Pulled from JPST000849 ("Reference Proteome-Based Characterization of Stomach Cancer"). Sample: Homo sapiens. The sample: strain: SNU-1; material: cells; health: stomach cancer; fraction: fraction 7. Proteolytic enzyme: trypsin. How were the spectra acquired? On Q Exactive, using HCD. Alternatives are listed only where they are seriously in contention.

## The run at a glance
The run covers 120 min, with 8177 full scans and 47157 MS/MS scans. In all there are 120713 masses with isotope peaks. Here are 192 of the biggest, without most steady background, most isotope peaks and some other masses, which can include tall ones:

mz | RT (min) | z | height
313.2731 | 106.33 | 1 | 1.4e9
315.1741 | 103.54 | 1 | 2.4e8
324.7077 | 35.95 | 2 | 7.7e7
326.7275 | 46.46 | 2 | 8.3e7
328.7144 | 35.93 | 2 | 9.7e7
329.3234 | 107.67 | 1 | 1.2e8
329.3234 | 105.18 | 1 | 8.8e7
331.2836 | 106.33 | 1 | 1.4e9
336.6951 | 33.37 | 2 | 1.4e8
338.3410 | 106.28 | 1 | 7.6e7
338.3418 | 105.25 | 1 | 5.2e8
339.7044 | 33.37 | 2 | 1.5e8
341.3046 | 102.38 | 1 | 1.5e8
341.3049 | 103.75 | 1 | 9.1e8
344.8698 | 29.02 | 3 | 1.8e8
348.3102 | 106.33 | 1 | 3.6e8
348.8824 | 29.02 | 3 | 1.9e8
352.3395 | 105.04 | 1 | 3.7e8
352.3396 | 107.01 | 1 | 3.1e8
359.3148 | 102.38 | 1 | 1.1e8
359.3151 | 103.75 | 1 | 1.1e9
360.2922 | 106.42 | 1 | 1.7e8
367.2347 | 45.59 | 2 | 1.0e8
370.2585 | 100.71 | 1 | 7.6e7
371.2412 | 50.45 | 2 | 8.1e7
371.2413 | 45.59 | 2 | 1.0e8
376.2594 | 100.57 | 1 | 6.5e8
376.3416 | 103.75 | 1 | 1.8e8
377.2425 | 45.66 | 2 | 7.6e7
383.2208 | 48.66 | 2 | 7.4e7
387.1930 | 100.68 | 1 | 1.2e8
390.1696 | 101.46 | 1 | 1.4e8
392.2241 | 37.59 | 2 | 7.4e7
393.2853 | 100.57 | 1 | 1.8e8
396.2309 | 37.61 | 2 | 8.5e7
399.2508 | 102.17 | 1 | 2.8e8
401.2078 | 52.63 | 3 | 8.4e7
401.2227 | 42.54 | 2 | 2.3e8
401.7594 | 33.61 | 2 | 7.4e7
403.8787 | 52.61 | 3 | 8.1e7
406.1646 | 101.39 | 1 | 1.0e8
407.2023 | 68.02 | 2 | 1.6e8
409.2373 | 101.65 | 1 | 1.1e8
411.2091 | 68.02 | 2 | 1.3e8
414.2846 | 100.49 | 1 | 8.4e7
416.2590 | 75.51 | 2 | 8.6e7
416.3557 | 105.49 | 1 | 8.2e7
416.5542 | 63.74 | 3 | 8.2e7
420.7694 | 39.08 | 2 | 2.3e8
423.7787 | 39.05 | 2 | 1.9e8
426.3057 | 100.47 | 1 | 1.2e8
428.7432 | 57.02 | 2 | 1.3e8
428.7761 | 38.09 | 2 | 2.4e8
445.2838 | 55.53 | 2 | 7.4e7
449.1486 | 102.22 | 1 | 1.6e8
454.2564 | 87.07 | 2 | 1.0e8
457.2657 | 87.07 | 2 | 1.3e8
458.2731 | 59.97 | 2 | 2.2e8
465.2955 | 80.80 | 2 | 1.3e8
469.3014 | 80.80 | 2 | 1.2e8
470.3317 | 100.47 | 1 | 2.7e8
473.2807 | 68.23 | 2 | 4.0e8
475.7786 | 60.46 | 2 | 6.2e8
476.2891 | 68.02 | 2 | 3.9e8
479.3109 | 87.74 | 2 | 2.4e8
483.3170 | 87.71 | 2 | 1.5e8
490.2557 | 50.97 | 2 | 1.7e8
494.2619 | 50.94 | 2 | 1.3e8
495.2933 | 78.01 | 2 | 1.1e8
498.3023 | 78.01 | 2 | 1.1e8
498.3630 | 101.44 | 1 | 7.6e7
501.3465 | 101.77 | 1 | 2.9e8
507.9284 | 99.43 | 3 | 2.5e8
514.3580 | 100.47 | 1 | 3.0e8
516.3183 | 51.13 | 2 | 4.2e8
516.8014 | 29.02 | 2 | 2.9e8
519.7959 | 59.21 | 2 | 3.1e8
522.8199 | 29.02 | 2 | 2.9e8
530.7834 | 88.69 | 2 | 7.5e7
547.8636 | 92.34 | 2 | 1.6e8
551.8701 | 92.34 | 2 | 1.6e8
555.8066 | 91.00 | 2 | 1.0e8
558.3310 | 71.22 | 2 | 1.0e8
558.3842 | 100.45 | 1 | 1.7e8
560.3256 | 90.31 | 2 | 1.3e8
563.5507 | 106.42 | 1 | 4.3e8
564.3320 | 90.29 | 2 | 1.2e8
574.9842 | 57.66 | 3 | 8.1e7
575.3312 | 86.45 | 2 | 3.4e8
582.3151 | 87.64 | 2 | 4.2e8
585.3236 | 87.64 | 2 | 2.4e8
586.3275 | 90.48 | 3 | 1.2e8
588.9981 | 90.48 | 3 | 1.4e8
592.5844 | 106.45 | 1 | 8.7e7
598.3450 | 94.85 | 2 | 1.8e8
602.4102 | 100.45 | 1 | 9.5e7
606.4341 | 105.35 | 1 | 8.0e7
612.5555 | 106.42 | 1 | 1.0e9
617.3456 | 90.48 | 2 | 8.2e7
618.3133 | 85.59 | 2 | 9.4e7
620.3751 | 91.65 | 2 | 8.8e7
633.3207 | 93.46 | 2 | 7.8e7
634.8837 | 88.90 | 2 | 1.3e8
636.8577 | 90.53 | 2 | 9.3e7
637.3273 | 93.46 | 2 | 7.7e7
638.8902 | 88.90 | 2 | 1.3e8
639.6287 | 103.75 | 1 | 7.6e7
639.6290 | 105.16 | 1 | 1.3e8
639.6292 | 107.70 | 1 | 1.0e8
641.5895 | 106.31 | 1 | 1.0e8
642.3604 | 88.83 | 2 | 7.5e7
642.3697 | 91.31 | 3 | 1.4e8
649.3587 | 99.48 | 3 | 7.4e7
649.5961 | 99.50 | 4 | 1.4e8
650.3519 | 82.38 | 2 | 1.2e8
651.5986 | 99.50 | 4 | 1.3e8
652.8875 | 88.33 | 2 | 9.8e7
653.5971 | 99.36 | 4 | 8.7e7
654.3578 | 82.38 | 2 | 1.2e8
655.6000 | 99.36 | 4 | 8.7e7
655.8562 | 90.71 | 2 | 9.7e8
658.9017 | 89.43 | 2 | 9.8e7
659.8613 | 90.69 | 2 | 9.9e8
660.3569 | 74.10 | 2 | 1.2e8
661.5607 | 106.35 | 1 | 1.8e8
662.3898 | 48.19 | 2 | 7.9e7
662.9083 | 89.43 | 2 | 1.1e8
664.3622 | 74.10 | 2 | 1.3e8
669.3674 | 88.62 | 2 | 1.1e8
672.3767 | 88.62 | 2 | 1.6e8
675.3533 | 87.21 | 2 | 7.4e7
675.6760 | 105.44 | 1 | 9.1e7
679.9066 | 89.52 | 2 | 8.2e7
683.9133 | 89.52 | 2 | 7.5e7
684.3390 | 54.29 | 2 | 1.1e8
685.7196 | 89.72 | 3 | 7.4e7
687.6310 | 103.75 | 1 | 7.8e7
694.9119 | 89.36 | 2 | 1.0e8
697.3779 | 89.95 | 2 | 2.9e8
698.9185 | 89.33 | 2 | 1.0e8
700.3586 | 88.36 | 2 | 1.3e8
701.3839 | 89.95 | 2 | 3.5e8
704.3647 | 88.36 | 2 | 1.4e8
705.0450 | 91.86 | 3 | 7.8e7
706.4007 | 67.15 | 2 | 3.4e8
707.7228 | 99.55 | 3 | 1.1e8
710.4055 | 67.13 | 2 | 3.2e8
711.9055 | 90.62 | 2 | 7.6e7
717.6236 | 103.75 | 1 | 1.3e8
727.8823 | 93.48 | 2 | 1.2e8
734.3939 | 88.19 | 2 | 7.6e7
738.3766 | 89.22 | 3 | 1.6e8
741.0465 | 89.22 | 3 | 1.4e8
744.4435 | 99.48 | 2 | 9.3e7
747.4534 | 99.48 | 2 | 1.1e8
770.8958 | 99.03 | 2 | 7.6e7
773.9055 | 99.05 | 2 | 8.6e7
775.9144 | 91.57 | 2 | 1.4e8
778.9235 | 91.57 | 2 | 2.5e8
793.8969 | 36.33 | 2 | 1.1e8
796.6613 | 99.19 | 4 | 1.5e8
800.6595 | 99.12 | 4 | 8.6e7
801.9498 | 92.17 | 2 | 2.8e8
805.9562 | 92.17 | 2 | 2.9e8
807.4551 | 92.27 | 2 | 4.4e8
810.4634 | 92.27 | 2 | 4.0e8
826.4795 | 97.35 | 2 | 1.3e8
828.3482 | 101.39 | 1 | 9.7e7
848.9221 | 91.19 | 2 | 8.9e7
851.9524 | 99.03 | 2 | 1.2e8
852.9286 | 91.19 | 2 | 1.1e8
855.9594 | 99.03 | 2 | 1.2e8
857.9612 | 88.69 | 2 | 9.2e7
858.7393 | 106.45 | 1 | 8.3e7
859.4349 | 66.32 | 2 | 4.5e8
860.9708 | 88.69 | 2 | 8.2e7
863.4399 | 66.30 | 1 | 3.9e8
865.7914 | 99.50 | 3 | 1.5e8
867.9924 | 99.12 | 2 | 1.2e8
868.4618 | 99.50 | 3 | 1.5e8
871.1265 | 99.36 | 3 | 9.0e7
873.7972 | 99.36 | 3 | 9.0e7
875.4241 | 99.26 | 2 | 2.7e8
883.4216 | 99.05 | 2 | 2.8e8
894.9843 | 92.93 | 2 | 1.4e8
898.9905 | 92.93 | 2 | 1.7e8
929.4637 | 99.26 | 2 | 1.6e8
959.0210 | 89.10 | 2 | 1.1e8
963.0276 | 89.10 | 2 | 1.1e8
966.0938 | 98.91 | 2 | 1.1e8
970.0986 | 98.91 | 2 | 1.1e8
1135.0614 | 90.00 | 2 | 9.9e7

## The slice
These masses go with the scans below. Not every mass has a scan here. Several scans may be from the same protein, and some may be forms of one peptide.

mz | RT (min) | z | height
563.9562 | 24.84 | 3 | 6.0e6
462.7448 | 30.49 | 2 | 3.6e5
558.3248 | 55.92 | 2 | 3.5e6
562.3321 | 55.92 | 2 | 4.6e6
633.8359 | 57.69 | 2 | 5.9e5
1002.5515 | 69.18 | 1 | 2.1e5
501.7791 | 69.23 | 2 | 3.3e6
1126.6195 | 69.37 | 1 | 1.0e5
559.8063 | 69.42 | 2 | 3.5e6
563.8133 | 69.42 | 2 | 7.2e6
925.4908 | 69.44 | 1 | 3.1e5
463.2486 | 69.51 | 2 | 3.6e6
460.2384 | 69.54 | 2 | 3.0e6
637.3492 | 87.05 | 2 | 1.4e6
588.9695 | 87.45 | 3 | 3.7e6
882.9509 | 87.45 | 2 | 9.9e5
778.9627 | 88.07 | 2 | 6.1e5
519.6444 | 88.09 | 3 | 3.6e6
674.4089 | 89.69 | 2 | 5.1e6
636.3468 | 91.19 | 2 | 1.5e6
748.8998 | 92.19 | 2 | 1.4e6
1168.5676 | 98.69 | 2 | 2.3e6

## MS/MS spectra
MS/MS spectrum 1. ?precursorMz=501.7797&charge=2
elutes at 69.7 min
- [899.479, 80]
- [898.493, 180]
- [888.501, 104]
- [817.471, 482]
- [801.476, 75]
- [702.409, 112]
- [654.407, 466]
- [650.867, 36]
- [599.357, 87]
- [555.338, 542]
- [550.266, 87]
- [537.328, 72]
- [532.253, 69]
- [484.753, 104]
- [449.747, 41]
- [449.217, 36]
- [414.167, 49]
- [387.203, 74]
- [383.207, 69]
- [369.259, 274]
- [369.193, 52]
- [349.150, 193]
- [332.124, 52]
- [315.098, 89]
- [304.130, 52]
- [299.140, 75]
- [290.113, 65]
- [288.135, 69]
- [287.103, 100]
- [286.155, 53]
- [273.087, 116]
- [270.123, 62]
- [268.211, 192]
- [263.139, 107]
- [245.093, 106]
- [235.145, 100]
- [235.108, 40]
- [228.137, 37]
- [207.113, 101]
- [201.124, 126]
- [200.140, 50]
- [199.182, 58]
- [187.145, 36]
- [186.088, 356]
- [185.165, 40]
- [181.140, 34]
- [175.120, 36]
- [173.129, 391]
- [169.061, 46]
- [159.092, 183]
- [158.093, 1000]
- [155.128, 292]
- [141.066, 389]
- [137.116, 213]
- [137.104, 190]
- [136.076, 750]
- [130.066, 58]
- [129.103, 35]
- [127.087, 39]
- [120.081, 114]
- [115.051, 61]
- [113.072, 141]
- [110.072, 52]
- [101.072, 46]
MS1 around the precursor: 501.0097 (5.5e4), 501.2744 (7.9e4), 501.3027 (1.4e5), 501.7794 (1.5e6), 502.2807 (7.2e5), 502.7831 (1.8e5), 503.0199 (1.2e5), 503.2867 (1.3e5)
Fragment assignments: Y immonium = 136.076, y1-H2O = 137.116, y1 = 155.128, a2 = 158.093, W immonium = 159.092, b2-NH3 = 169.061, b2 = 186.088, internal AY-CO = 207.113, internal AY = 235.108, internal YV-CO = 235.145, internal YV = 263.139, y2 = 268.211, internal WT-H2O = 270.123, internal VW = 286.155, internal WT = 288.135, b3-NH3 = 332.124, b3 = 349.150, internal VWT-H2O = 369.193, y3 = 369.259, internal VWT = 387.203, internal YVW = 449.217, y4-H2O = 537.328, internal YVWT = 550.266, y4 = 555.338, y5 = 654.407, y6 = 817.471, y7 = 888.501
Assignment: NAYVWTLK(+8.01), probability 99%
Source protein: Actin-related protein 2/3 complex subunit 1B (ARPC1B, O15143)

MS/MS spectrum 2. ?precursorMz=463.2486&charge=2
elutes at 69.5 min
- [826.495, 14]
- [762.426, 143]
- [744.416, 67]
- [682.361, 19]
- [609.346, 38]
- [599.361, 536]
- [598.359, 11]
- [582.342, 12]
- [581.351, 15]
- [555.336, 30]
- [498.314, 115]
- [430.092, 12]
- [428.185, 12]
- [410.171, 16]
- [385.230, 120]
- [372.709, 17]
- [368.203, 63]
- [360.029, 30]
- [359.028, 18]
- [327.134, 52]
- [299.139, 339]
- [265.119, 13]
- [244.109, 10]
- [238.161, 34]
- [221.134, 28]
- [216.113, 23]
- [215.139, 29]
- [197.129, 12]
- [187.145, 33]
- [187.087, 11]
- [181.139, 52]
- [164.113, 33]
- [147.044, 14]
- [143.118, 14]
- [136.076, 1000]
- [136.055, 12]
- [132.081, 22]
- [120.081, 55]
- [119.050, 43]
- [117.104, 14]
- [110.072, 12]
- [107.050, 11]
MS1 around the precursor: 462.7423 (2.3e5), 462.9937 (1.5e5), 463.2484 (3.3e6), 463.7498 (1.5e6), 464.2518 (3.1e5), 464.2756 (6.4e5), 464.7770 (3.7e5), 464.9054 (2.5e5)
Fragment assignments: F immonium = 120.081, Y immonium = 136.076, y1-NH3 = 164.113, y1 = 181.139, internal TL-CO = 187.145, internal TL-H2O = 197.129, internal TL = 215.139, y2-NH3 = 221.134, y2 = 238.161, internal YT = 265.119, a2 = 299.139, b2 = 327.134, y3-NH3 = 368.203, y6-H2O++ = 372.709, y3 = 385.230, b3-H2O = 410.171, b3 = 428.185, y4 = 498.314, y5-H2O = 581.351, y5 = 599.361, y6-H2O = 744.416, y6 = 762.426
Assignment: YYTLFGR(+6.02), probability 99%
Source protein: Bifunctional glutamate/proline--tRNA ligase (EPRS1, P07814)

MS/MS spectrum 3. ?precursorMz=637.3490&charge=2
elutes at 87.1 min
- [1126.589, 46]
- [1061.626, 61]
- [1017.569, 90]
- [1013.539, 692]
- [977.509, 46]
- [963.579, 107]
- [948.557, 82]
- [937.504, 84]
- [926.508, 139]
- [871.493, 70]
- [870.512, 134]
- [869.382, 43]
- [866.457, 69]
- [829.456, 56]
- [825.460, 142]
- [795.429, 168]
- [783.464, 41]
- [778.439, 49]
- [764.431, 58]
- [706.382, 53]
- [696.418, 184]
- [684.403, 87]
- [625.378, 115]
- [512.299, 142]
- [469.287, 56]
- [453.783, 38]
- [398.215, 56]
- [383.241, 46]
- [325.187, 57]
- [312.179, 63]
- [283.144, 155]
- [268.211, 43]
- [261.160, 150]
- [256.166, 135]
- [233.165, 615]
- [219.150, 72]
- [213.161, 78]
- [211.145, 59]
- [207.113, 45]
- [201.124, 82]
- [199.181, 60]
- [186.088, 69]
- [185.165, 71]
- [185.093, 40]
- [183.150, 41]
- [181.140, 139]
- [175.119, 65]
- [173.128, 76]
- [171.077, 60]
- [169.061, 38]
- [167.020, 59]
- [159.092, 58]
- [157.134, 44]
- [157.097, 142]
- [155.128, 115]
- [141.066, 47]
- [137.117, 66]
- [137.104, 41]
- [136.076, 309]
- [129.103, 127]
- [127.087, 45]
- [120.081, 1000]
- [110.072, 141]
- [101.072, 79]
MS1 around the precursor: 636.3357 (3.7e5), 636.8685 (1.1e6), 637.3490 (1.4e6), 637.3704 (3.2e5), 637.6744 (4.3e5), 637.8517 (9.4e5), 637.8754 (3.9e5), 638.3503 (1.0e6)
Fragment assignments: F immonium = 120.081, internal LS-CO = 173.128, y1 = 181.140, internal LS = 201.124, a2 = 233.165, b2 = 261.160, y2 = 312.179, y4 = 512.299, y5 = 625.378, y6 = 696.418, y7 = 825.460, y8 = 926.508, y9 = 1013.539
Assignment: FLSTEAISIMR(+6.02), probability 99%
Source protein: Serine/threonine-protein kinase N2 (PKN2, Q16513)

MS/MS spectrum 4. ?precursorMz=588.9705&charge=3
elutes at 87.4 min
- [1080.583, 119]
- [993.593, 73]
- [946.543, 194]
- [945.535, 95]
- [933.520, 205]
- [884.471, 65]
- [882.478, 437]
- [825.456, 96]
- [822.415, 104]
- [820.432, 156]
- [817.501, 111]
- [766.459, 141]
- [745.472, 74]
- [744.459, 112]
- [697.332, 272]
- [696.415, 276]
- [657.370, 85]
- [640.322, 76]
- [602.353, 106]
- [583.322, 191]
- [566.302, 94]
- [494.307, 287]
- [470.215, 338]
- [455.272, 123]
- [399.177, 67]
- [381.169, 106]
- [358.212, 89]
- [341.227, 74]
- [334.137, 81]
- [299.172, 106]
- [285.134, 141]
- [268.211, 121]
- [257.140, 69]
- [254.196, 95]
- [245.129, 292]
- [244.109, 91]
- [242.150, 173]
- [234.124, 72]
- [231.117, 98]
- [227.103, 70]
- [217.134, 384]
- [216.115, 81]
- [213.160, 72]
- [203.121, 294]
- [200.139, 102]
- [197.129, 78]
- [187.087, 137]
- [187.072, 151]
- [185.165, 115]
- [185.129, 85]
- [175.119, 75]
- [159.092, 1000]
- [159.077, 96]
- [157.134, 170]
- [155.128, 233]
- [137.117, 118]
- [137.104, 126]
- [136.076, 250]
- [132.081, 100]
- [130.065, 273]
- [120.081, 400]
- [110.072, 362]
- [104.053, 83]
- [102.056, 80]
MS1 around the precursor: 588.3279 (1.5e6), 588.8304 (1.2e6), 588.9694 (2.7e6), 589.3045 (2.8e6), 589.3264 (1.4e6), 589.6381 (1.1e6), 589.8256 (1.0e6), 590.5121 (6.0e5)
Fragment assignments: E immonium = 102.056, H immonium = 110.072, F immonium = 120.081, y1-H2O = 137.117, y1 = 155.128, internal AL-CO = 157.134, internal GE-CO = 159.077, W immonium = 159.092, internal AL = 185.129, internal GE = 187.072, internal GW-CO = 216.115, internal LQ = 242.150, internal GW = 244.109, y2 = 254.196, a2 = 257.140, b2 = 285.134, internal NAL = 299.172, y3 = 341.227, b3-H2O = 381.169, b3 = 399.177, y4 = 455.272, b4 = 470.215, y5-NH3 = 566.302, y5 = 583.322, b6 = 640.322, y6 = 696.415, y7 = 825.456, y8 = 882.478
Assignment: HFNALGGWGELQNSVK(+8.01), probability 99%
Source protein: Leukotriene A-4 hydrolase (LTA4H, P09960)

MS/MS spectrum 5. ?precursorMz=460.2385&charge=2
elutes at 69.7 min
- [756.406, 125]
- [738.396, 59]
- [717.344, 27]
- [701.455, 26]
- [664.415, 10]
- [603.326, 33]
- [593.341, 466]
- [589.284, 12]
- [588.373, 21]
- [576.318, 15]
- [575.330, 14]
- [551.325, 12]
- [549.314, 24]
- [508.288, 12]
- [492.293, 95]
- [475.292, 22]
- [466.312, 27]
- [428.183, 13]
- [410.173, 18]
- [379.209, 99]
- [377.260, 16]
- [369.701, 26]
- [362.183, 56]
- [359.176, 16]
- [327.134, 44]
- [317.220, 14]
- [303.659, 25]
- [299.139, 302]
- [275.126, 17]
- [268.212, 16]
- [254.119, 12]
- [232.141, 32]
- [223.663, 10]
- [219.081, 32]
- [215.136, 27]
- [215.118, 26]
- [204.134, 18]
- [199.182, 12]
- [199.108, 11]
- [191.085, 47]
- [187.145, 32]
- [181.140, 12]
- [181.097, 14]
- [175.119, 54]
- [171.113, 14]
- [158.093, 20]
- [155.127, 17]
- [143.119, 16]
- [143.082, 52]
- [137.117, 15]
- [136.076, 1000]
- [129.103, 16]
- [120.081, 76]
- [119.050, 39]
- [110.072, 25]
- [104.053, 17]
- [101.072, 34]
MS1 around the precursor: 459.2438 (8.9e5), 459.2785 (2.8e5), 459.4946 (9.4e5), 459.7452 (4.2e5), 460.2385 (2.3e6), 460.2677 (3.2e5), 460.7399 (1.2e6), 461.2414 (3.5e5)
Relative to scan 2, this peptide measures about 6.02 Da lighter. Recurring here: that scan's b2 and b3. Moved by the same mass: that scan's y1 to 175.119, y2 to 232.141, y3 to 379.209, y4 to 492.293, y5 to 593.341.
Fragment assignments: F immonium = 120.081, Y immonium = 136.076, y1-NH3 = 158.093, y1 = 175.119, y2 = 232.141, a2 = 299.139, b2 = 327.134, y3-NH3 = 362.183, y6-H2O++ = 369.701, y3 = 379.209, b3-H2O = 410.173, b3 = 428.183, y4 = 492.293, y5-H2O = 575.330, y5-NH3 = 576.318, y5 = 593.341, y6-H2O = 738.396, y6 = 756.406
Assignment: YYTLFGR, probability 99%
Source protein: Bifunctional glutamate/proline--tRNA ligase (EPRS1, P07814)

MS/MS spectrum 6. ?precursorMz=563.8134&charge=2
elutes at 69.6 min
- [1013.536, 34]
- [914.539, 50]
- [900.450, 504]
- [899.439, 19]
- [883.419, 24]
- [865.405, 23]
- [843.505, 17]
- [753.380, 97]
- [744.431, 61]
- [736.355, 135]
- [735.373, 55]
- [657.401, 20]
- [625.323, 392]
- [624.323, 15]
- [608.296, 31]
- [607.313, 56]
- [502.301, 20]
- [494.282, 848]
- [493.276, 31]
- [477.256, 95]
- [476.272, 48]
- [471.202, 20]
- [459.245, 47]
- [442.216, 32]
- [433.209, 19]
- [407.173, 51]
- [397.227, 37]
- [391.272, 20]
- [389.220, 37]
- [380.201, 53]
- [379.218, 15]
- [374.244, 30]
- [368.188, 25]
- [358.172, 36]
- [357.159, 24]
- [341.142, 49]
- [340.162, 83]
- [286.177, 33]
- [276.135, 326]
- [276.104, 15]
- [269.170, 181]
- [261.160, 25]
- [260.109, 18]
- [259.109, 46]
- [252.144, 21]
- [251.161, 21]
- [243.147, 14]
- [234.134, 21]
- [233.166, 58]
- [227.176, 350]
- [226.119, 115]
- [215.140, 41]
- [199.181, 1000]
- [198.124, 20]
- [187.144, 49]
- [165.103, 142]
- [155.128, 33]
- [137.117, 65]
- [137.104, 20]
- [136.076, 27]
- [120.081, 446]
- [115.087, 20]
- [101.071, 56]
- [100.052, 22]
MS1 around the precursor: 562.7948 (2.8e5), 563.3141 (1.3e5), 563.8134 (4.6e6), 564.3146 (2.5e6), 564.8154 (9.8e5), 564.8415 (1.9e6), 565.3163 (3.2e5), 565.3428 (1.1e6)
Fragment assignments: Q immonium = 101.071, F immonium = 120.081, y1-H2O = 137.117, y1 = 155.128, internal PQ-CO = 198.124, a2 = 199.181, internal PQ = 226.119, b2 = 227.176, internal IF-CO = 233.166, y2-H2O = 251.161, y2-NH3 = 252.144, internal QM = 260.109, internal IF = 261.160, y2 = 269.170, internal FQ = 276.135, internal PQN = 340.162, internal QMP = 357.159, b3 = 374.244, y3-H2O = 379.218, y3-NH3 = 380.201, internal IFQ = 389.220, y3 = 397.227, internal FQM = 407.173, y7-NH3++ = 442.216, internal MPQN = 471.202, y4-H2O = 476.272, y4-NH3 = 477.256, y4 = 494.282, b4 = 502.301, y5-NH3 = 608.296, y5 = 625.323, y6-NH3 = 736.355, y6 = 753.380, y7-NH3 = 883.419, y7 = 900.450, y8 = 1013.536
Assignment: LIFQMPQNK(+8.01), probability 99%
Source protein: Ras GTPase-activating-like protein IQGAP1 (IQGAP1, P46940) (or a close relative)

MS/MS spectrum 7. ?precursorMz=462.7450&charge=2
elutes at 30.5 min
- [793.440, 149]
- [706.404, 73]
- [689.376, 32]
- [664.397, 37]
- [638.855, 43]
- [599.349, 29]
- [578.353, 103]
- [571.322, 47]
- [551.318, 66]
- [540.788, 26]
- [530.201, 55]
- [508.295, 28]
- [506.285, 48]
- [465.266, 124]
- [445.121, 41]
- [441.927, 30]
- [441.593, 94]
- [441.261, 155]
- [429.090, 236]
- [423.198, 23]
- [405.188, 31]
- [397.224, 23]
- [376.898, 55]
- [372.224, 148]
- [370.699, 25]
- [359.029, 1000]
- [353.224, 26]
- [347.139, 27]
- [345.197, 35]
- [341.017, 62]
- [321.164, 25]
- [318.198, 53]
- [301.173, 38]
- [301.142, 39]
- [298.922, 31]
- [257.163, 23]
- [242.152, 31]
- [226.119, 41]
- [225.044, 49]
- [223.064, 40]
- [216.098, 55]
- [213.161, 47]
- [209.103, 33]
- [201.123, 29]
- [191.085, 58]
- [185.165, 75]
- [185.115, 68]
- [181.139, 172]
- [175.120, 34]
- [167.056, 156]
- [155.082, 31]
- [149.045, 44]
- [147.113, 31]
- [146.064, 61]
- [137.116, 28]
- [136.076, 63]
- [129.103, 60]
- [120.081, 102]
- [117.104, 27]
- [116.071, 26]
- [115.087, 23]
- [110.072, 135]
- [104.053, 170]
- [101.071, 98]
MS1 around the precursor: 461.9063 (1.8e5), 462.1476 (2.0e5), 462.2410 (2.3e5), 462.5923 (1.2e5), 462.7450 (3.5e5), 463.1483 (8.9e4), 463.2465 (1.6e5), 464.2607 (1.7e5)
Fragment assignments: Q immonium = 101.071, M immonium = 104.053, H immonium = 110.072, F immonium = 120.081, y1 = 181.139, a2 = 191.085, y2-NH3 = 301.173, y2 = 318.198, y5-NH3++ = 345.197, b3 = 347.139, y6++ = 397.224, y3 = 465.266, y4 = 578.353, y5-NH3 = 689.376, y5 = 706.404, y6 = 793.440
Assignment: MSQLFHR(+6.02), probability 99%
Source protein: E3 ubiquitin-protein ligase TRIP12 (TRIP12, Q14669)

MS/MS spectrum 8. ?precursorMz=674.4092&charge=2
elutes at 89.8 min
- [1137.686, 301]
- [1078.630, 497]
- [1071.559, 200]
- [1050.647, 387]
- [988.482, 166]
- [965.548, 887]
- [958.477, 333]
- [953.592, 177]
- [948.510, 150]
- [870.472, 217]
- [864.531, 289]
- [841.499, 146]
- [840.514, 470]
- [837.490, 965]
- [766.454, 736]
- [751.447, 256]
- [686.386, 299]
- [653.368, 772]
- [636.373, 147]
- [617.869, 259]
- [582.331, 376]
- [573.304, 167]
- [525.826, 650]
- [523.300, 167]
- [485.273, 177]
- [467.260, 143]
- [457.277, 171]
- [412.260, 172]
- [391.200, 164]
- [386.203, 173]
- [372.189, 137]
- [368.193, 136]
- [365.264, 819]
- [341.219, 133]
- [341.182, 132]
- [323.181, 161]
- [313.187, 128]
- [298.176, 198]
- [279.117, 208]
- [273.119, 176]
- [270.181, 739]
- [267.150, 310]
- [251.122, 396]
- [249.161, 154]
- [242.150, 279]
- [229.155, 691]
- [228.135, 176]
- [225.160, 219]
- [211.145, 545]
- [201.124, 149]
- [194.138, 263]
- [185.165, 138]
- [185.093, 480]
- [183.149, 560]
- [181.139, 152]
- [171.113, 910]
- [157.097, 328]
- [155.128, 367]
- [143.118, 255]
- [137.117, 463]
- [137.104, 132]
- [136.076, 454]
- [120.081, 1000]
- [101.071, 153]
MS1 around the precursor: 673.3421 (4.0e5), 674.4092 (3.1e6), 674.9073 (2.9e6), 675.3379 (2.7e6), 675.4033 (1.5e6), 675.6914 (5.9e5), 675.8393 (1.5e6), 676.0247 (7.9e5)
Fragment assignments: Y immonium = 136.076, y1-H2O = 137.117, y1 = 155.128, a2 = 183.149, b2 = 211.145, a3 = 270.181, b3 = 298.176, y3 = 365.264, y10++ = 525.826, internal PLGYAA = 573.304, y12++ = 617.869, y7-NH3 = 766.454, y8 = 840.514, b9 = 870.472, y9 = 953.592, b10-H2O = 965.548, y10 = 1050.647, y11 = 1137.686
Assignment: IPSPLGYAAIPIK(+8.01), probability 99%
Source protein: Ribosomal RNA-processing protein 7 homolog A (RRP7A, Q9Y3A4)

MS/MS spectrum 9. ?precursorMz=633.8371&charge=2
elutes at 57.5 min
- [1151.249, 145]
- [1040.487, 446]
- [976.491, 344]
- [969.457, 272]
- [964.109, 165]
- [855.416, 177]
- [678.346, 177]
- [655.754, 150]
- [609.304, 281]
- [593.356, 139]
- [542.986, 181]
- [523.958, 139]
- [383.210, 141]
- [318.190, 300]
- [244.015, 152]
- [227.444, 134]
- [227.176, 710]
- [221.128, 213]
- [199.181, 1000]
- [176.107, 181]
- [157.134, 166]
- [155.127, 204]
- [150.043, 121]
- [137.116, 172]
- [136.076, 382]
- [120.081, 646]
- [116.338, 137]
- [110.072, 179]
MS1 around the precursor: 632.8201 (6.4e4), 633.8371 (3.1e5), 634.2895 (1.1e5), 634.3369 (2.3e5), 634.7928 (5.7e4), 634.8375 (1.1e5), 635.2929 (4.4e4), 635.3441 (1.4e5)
Fragment assignments: Y immonium = 136.076, y1-H2O = 137.116, y1 = 155.127, a2 = 199.181, b2 = 227.176, y2 = 318.190, y6 = 855.416, y7 = 969.457, y8-CH4SO = 976.491, y8 = 1040.487
Assignment: LLANM(+15.99)VYQYK(+8.01), probability 99%
Source protein: Proteasome subunit beta type-5 (PSMB5, P28074)

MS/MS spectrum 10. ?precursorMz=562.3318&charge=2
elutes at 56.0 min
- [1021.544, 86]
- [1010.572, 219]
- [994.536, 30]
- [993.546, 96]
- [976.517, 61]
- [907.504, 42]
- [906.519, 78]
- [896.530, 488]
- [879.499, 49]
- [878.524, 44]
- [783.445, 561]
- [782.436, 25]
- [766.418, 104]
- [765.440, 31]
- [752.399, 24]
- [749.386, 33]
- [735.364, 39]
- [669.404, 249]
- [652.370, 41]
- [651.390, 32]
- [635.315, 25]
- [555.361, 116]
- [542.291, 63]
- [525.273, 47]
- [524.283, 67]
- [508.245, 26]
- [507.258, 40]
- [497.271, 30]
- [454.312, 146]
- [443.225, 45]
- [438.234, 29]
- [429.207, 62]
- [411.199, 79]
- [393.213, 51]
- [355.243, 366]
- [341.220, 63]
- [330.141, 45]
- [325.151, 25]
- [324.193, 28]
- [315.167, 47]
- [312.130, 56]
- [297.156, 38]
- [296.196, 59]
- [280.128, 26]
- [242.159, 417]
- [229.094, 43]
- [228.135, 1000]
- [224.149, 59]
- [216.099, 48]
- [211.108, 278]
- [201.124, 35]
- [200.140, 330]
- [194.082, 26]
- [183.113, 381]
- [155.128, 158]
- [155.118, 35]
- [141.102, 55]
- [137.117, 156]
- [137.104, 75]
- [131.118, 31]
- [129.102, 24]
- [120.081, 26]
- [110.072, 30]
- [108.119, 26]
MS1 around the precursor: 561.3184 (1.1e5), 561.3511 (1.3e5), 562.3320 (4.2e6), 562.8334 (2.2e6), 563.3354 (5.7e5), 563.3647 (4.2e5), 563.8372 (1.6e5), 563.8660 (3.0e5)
Fragment assignments: y1-H2O = 137.117, y1 = 155.128, internal TV-H2O = 183.113, a2 = 200.140, internal TV = 201.124, b2-NH3 = 211.108, internal NT = 216.099, y2-H2O = 224.149, b2 = 228.135, internal NN = 229.094, y2 = 242.159, internal NTV-H2O = 297.156, internal NNT-H2O = 312.130, internal NTV = 315.167, b3-NH3 = 324.193, internal NNT = 330.141, b3 = 341.220, y3 = 355.243, internal NNTV = 429.207, b4-NH3 = 438.234, internal LNNT = 443.225, y4 = 454.312, y5 = 555.361, y6-H2O = 651.390, y6-NH3 = 652.370, y6 = 669.404, b7-NH3 = 752.399, y7-H2O = 765.440, y7-NH3 = 766.418, y7 = 783.445, y8-H2O = 878.524, y8-NH3 = 879.499, y8 = 896.530, y9-NH3 = 993.546, y9 = 1010.572
Assignment: LNLNNTVLSK(+8.01), probability 99%
Source protein: Bifunctional glutamate/proline--tRNA ligase (EPRS1, P07814)

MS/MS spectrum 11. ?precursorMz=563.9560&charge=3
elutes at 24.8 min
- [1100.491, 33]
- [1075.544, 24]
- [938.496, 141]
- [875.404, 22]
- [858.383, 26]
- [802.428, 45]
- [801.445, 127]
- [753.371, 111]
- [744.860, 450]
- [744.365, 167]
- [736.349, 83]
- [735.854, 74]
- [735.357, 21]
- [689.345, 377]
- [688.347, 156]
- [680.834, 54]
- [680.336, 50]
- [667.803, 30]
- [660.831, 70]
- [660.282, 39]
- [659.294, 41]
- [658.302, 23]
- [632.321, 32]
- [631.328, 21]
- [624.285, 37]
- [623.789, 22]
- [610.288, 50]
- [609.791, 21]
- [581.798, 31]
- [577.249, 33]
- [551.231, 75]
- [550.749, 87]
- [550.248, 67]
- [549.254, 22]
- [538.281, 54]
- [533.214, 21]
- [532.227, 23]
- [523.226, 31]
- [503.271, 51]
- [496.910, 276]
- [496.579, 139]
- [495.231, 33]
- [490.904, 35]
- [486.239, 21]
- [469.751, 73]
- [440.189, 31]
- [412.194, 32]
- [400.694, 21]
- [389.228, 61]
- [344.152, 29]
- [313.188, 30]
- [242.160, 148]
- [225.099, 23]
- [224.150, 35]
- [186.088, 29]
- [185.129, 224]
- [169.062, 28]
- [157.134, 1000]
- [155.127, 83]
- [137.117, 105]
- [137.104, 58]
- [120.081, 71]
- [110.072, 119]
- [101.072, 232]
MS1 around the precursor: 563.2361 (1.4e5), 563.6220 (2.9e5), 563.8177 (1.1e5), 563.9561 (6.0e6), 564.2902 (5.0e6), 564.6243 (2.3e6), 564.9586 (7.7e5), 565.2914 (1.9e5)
Fragment assignments: Q immonium = 101.072, H immonium = 110.072, F immonium = 120.081, y1-H2O = 137.117, y1 = 155.127, a2 = 157.134, b2 = 185.129, internal QG = 186.088, y2-H2O = 224.150, internal SH = 225.099, y2 = 242.160, b3 = 313.188, y3 = 389.228, y8++ = 469.751, y4 = 503.271, y9++ = 538.281, y10++ = 581.798, y5 = 631.328, y11++ = 632.321, y12++ = 660.831, y13-H2O++ = 680.336, y13-NH3++ = 680.834, y6 = 688.347, y13++ = 689.345, y14-H2O++ = 744.365, y14-NH3++ = 744.860, y14++ = 753.371, y8 = 938.496
Assignment: AIQGGTSHHLGQNFSK(+8.01), probability 99%
Source protein: Bifunctional glutamate/proline--tRNA ligase (EPRS1, P07814)

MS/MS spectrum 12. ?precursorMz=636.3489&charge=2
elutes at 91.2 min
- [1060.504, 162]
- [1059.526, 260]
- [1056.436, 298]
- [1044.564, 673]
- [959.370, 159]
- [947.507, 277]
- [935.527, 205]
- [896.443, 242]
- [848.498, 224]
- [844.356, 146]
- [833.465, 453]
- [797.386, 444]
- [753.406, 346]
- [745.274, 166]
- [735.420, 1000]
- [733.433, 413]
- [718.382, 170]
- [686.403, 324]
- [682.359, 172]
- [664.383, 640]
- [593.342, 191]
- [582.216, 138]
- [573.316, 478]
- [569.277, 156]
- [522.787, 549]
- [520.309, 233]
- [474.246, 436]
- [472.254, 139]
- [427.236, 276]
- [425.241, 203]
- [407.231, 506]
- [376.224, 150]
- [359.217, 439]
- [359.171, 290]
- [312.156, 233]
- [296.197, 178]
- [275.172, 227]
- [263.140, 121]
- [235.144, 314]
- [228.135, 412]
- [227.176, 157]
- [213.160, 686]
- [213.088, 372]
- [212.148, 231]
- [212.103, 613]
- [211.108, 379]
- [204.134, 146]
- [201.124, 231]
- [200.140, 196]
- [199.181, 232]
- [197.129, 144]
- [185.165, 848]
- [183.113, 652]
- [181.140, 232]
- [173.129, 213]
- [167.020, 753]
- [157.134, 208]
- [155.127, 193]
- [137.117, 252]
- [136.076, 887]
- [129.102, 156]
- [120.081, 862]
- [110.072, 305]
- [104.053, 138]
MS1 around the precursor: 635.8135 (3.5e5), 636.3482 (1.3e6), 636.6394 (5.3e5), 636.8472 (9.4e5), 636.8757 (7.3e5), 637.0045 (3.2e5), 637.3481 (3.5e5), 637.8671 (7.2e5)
Fragment assignments: F immonium = 120.081, y1-H2O = 137.117, y1 = 155.127, a2 = 200.140, b2-NH3 = 211.108, y2 = 212.148, b2 = 228.135, internal PNF = 359.171, y3 = 359.217, internal PNFL = 472.254, y4 = 474.246, y9++ = 522.787, b5-NH3 = 569.277, y5 = 573.316, b6-NH3 = 682.359, y6 = 686.403, y7 = 833.465, b8-NH3 = 896.443, y8 = 947.507, y9 = 1044.564
Assignment: LNPNFLVDFGK(+8.01), probability 99%
Source protein: Methanethiol oxidase (SELENBP1, Q13228)

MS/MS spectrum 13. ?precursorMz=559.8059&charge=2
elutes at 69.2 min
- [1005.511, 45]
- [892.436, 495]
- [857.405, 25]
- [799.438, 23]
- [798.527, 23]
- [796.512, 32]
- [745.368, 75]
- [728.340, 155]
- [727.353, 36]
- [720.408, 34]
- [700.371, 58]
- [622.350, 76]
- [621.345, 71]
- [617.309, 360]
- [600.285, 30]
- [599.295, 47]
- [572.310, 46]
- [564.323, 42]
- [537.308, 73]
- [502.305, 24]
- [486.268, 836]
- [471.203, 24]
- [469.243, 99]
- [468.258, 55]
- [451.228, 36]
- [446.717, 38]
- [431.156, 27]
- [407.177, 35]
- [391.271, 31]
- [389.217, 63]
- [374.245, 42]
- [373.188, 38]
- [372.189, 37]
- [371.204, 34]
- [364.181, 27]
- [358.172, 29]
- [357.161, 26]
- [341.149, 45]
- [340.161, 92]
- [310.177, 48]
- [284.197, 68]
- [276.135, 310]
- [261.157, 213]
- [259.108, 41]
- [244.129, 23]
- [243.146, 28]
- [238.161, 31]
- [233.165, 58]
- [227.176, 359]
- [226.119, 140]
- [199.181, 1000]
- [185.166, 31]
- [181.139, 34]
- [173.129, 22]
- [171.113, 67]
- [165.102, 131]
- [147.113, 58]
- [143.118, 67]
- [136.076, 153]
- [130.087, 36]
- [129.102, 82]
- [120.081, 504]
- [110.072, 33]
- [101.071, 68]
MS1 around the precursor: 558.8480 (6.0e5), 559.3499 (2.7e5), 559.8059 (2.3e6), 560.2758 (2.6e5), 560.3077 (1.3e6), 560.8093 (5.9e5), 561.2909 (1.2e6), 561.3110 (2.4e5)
Relative to scan 6, the neutral mass is about 8.02 Da lighter. The peaks in common include that scan's b2, b3 and b4. Moved by the same mass: that scan's y1 to 147.113, y2 to 261.157, y3 to 389.217, y4 to 486.268, y5 to 617.309.
Fragment assignments: Q immonium = 101.071, F immonium = 120.081, y1-H2O = 129.102, y1-NH3 = 130.087, y1 = 147.113, a2 = 199.181, internal PQ = 226.119, b2 = 227.176, y2-H2O = 243.146, y2-NH3 = 244.129, y2 = 261.157, internal FQ = 276.135, internal PQN = 340.161, internal QMP = 357.161, y3-H2O = 371.204, y3-NH3 = 372.189, y6++ = 373.188, b3 = 374.245, y3 = 389.217, internal FQM = 407.177, y7++ = 446.717, y4-H2O = 468.258, y4-NH3 = 469.243, internal MPQN = 471.203, y4 = 486.268, b4 = 502.305, y5-NH3 = 600.285, y5 = 617.309, y6-NH3 = 728.340, y6 = 745.368, y7 = 892.436, y8 = 1005.511
Assignment: LIFQMPQNK, probability 99%
Source protein: Ras GTPase-activating-like protein IQGAP1 (IQGAP1, P46940) (or a close relative)

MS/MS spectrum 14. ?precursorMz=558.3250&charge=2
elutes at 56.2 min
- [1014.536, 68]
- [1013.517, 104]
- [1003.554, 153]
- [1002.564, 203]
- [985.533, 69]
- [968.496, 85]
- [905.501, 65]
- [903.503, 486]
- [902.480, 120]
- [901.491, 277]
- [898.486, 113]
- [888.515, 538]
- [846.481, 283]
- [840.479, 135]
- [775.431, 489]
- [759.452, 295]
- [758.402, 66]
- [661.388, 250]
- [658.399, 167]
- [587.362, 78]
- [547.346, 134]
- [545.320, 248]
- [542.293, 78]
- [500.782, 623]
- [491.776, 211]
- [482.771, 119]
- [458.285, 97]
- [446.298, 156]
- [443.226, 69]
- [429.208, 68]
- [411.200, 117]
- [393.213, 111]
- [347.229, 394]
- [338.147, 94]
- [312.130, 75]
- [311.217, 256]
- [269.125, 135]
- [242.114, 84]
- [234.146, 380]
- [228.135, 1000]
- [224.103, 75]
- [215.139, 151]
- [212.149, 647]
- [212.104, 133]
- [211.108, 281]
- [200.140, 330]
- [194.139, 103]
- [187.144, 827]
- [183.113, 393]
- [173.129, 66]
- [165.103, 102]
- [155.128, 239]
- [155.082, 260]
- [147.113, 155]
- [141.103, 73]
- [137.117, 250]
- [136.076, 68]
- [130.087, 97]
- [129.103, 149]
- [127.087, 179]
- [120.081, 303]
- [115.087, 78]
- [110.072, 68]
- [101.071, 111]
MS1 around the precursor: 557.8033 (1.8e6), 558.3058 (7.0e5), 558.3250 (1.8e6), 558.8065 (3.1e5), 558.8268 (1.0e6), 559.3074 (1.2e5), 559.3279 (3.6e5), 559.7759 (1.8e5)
Relative to scan 10, this peptide measures about 8.01 Da lighter. Shared peaks include scan 10's b2. Moved by the same mass: scan 10's y1 to 147.113, y2 to 234.146, y3 to 347.229, y4 to 446.298, y5 to 547.346.
Fragment assignments: y1-H2O = 129.103, y1-NH3 = 130.087, y1 = 147.113, a2 = 200.140, b2-NH3 = 211.108, b2 = 228.135, y2 = 234.146, y3 = 347.229, internal NNTV = 429.208, internal LNNT = 443.226, y4 = 446.298, y5 = 547.346, y6 = 661.388, y7-NH3 = 758.402, y7 = 775.431, y8 = 888.515, y9-NH3 = 985.533, y9 = 1002.564
Assignment: LNLNNTVLSK, probability 99%
Source protein: Bifunctional glutamate/proline--tRNA ligase (EPRS1, P07814)

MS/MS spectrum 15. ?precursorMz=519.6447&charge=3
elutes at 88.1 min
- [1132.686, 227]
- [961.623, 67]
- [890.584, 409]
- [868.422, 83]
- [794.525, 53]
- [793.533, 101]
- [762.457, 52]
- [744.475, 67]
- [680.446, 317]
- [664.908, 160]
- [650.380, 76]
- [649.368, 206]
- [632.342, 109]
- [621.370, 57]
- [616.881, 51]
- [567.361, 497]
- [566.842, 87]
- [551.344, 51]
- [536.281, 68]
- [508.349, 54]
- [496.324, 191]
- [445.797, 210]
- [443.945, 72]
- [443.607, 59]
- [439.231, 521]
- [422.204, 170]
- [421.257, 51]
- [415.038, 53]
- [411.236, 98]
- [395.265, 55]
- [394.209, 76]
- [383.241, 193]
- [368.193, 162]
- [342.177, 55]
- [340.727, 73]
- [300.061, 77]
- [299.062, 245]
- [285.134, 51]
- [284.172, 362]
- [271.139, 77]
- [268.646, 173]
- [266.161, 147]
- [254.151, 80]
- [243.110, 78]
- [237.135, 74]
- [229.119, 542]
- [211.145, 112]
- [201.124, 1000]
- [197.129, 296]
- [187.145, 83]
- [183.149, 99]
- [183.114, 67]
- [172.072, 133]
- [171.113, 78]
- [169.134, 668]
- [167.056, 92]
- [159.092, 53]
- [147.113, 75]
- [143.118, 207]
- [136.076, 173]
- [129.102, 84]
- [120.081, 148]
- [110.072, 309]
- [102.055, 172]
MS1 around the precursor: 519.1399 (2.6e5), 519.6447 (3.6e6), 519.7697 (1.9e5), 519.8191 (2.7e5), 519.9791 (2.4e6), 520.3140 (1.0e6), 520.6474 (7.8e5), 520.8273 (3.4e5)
Fragment assignments: E immonium = 102.055, H immonium = 110.072, y1-H2O = 129.102, y1 = 147.113, internal PV-CO = 169.134, internal GN = 172.072, internal PL-CO = 183.149, internal PV = 197.129, a2 = 201.124, internal PL = 211.145, b2 = 229.119, internal VH = 237.135, internal GNA = 243.110, internal PVG = 254.151, y2-H2O = 266.161, internal VGN = 271.139, y2 = 284.172, y6++ = 340.727, internal VGNA = 342.177, internal PVGN = 368.193, y3 = 383.241, internal APLL = 395.265, internal ALVH = 421.257, internal PVGNA = 439.231, y13+++ = 443.607, y13+++ isotope = 443.945, y8++ = 445.797, y4 = 496.324, internal PLLAL = 508.349, internal PVGNAP = 536.281, y11++ = 566.842, y5 = 567.361, y13++ = 664.908, y6 = 680.446, y7 = 793.533, y8 = 890.584, y9 = 961.623, y11 = 1132.686
Assignment: VEPVGNAPLLALVHK, probability 99%
Source protein: E3 ubiquitin-protein ligase TRIP12 (TRIP12, Q14669)

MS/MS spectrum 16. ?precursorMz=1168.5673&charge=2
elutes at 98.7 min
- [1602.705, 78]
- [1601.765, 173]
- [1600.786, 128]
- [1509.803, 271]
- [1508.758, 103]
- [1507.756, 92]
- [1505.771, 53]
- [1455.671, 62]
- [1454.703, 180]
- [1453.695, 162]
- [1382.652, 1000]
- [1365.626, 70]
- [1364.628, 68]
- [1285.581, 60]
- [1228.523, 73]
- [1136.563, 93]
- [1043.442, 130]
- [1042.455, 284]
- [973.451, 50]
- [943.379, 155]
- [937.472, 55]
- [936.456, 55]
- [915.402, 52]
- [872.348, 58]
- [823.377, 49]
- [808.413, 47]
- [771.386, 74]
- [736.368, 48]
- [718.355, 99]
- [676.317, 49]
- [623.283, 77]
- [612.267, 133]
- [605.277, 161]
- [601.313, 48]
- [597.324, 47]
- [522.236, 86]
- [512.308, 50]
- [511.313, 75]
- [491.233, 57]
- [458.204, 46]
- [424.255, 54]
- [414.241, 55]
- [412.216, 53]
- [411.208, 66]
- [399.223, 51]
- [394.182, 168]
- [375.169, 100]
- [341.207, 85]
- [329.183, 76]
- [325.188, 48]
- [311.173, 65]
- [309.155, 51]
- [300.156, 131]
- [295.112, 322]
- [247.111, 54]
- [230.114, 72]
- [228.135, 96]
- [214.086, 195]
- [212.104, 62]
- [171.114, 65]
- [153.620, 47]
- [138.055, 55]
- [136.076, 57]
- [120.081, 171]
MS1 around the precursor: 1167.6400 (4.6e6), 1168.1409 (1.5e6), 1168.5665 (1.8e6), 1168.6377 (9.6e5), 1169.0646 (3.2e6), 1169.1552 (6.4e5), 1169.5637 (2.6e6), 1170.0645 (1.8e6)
Fragment assignments: F immonium = 120.081, internal AV = 171.114, internal PN = 212.104, internal VQ = 228.135, internal QT = 230.114, internal M(+15.99)V = 247.111, b2 = 295.112, internal EAV = 300.156, internal PPN = 309.155, internal VQT-H2O = 311.173, internal VQT = 329.183, y2 = 341.207, internal M(+15.99)VQ = 375.169, b3 = 394.182, y4 = 511.313, b4 = 522.236, b5-H2O = 605.277, internal PPNTSD = 612.267, b5 = 623.283, b6-H2O = 718.355, b6 = 736.368, y6 = 771.386, b8-H2O = 936.456, y8 = 973.451, prec-CH4SO++ = 1136.563, y11 = 1285.581, y12-H2O = 1364.628, y12-NH3 = 1365.626, y12 = 1382.652, y13 = 1453.695, y13 isotope = 1454.703, y14 = 1600.786
Assignment: FM(+15.99)VQTIFAPPNTSDMEAVWK(+8.01), probability 99%
Source protein: Vesicle-associated membrane protein-associated protein A (VAPA, Q9P0L0)

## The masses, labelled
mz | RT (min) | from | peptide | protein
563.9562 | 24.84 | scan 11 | AIQGGTSHHLGQNFSK(+8.01) | EPRS1
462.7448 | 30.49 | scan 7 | MSQLFHR(+6.02) | TRIP12
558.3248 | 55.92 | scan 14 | LNLNNTVLSK | EPRS1
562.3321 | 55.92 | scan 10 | LNLNNTVLSK(+8.01) | EPRS1
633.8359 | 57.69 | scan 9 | LLANM(+15.99)VYQYK(+8.01) | PSMB5
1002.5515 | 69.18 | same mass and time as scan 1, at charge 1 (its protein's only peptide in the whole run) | NAYVWTLK(+8.01) | ARPC1B (rests on one peptide)
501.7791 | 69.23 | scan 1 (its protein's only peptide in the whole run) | NAYVWTLK(+8.01) | ARPC1B (rests on one peptide)
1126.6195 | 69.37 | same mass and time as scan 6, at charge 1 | LIFQMPQNK(+8.01) | IQGAP1 (or a close relative)
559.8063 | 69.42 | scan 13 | LIFQMPQNK | IQGAP1 (or a close relative)
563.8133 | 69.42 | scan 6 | LIFQMPQNK(+8.01) | IQGAP1 (or a close relative)
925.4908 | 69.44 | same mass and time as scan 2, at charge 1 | YYTLFGR(+6.02) | EPRS1
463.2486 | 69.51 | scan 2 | YYTLFGR(+6.02) | EPRS1
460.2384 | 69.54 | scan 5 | YYTLFGR | EPRS1
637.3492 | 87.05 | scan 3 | FLSTEAISIMR(+6.02) | PKN2
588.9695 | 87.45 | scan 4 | HFNALGGWGELQNSVK(+8.01) | LTA4H
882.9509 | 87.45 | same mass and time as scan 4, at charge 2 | HFNALGGWGELQNSVK(+8.01) | LTA4H
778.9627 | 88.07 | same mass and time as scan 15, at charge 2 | VEPVGNAPLLALVHK | TRIP12
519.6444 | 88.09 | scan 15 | VEPVGNAPLLALVHK | TRIP12
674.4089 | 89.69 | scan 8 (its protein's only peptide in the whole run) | IPSPLGYAAIPIK(+8.01) | RRP7A (rests on one peptide)
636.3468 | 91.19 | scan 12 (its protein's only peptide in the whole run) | LNPNFLVDFGK(+8.01) | SELENBP1 (rests on one peptide)
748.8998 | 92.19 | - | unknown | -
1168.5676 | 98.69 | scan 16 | FM(+15.99)VQTIFAPPNTSDMEAVWK(+8.01) | VAPA

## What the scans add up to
- Scans 2, 5, 10, 11 and 14: 3 peptides of Bifunctional glutamate/proline--tRNA ligase (EPRS1, P07814). These scans cover residues 426-435, 1235-1250 and 1504-1510 of its 1512 residues.
- Scans 7 and 15: 2 peptides of E3 ubiquitin-protein ligase TRIP12 (TRIP12, Q14669). These scans cover residues 423-429 and 1207-1221 of its 1992 residues.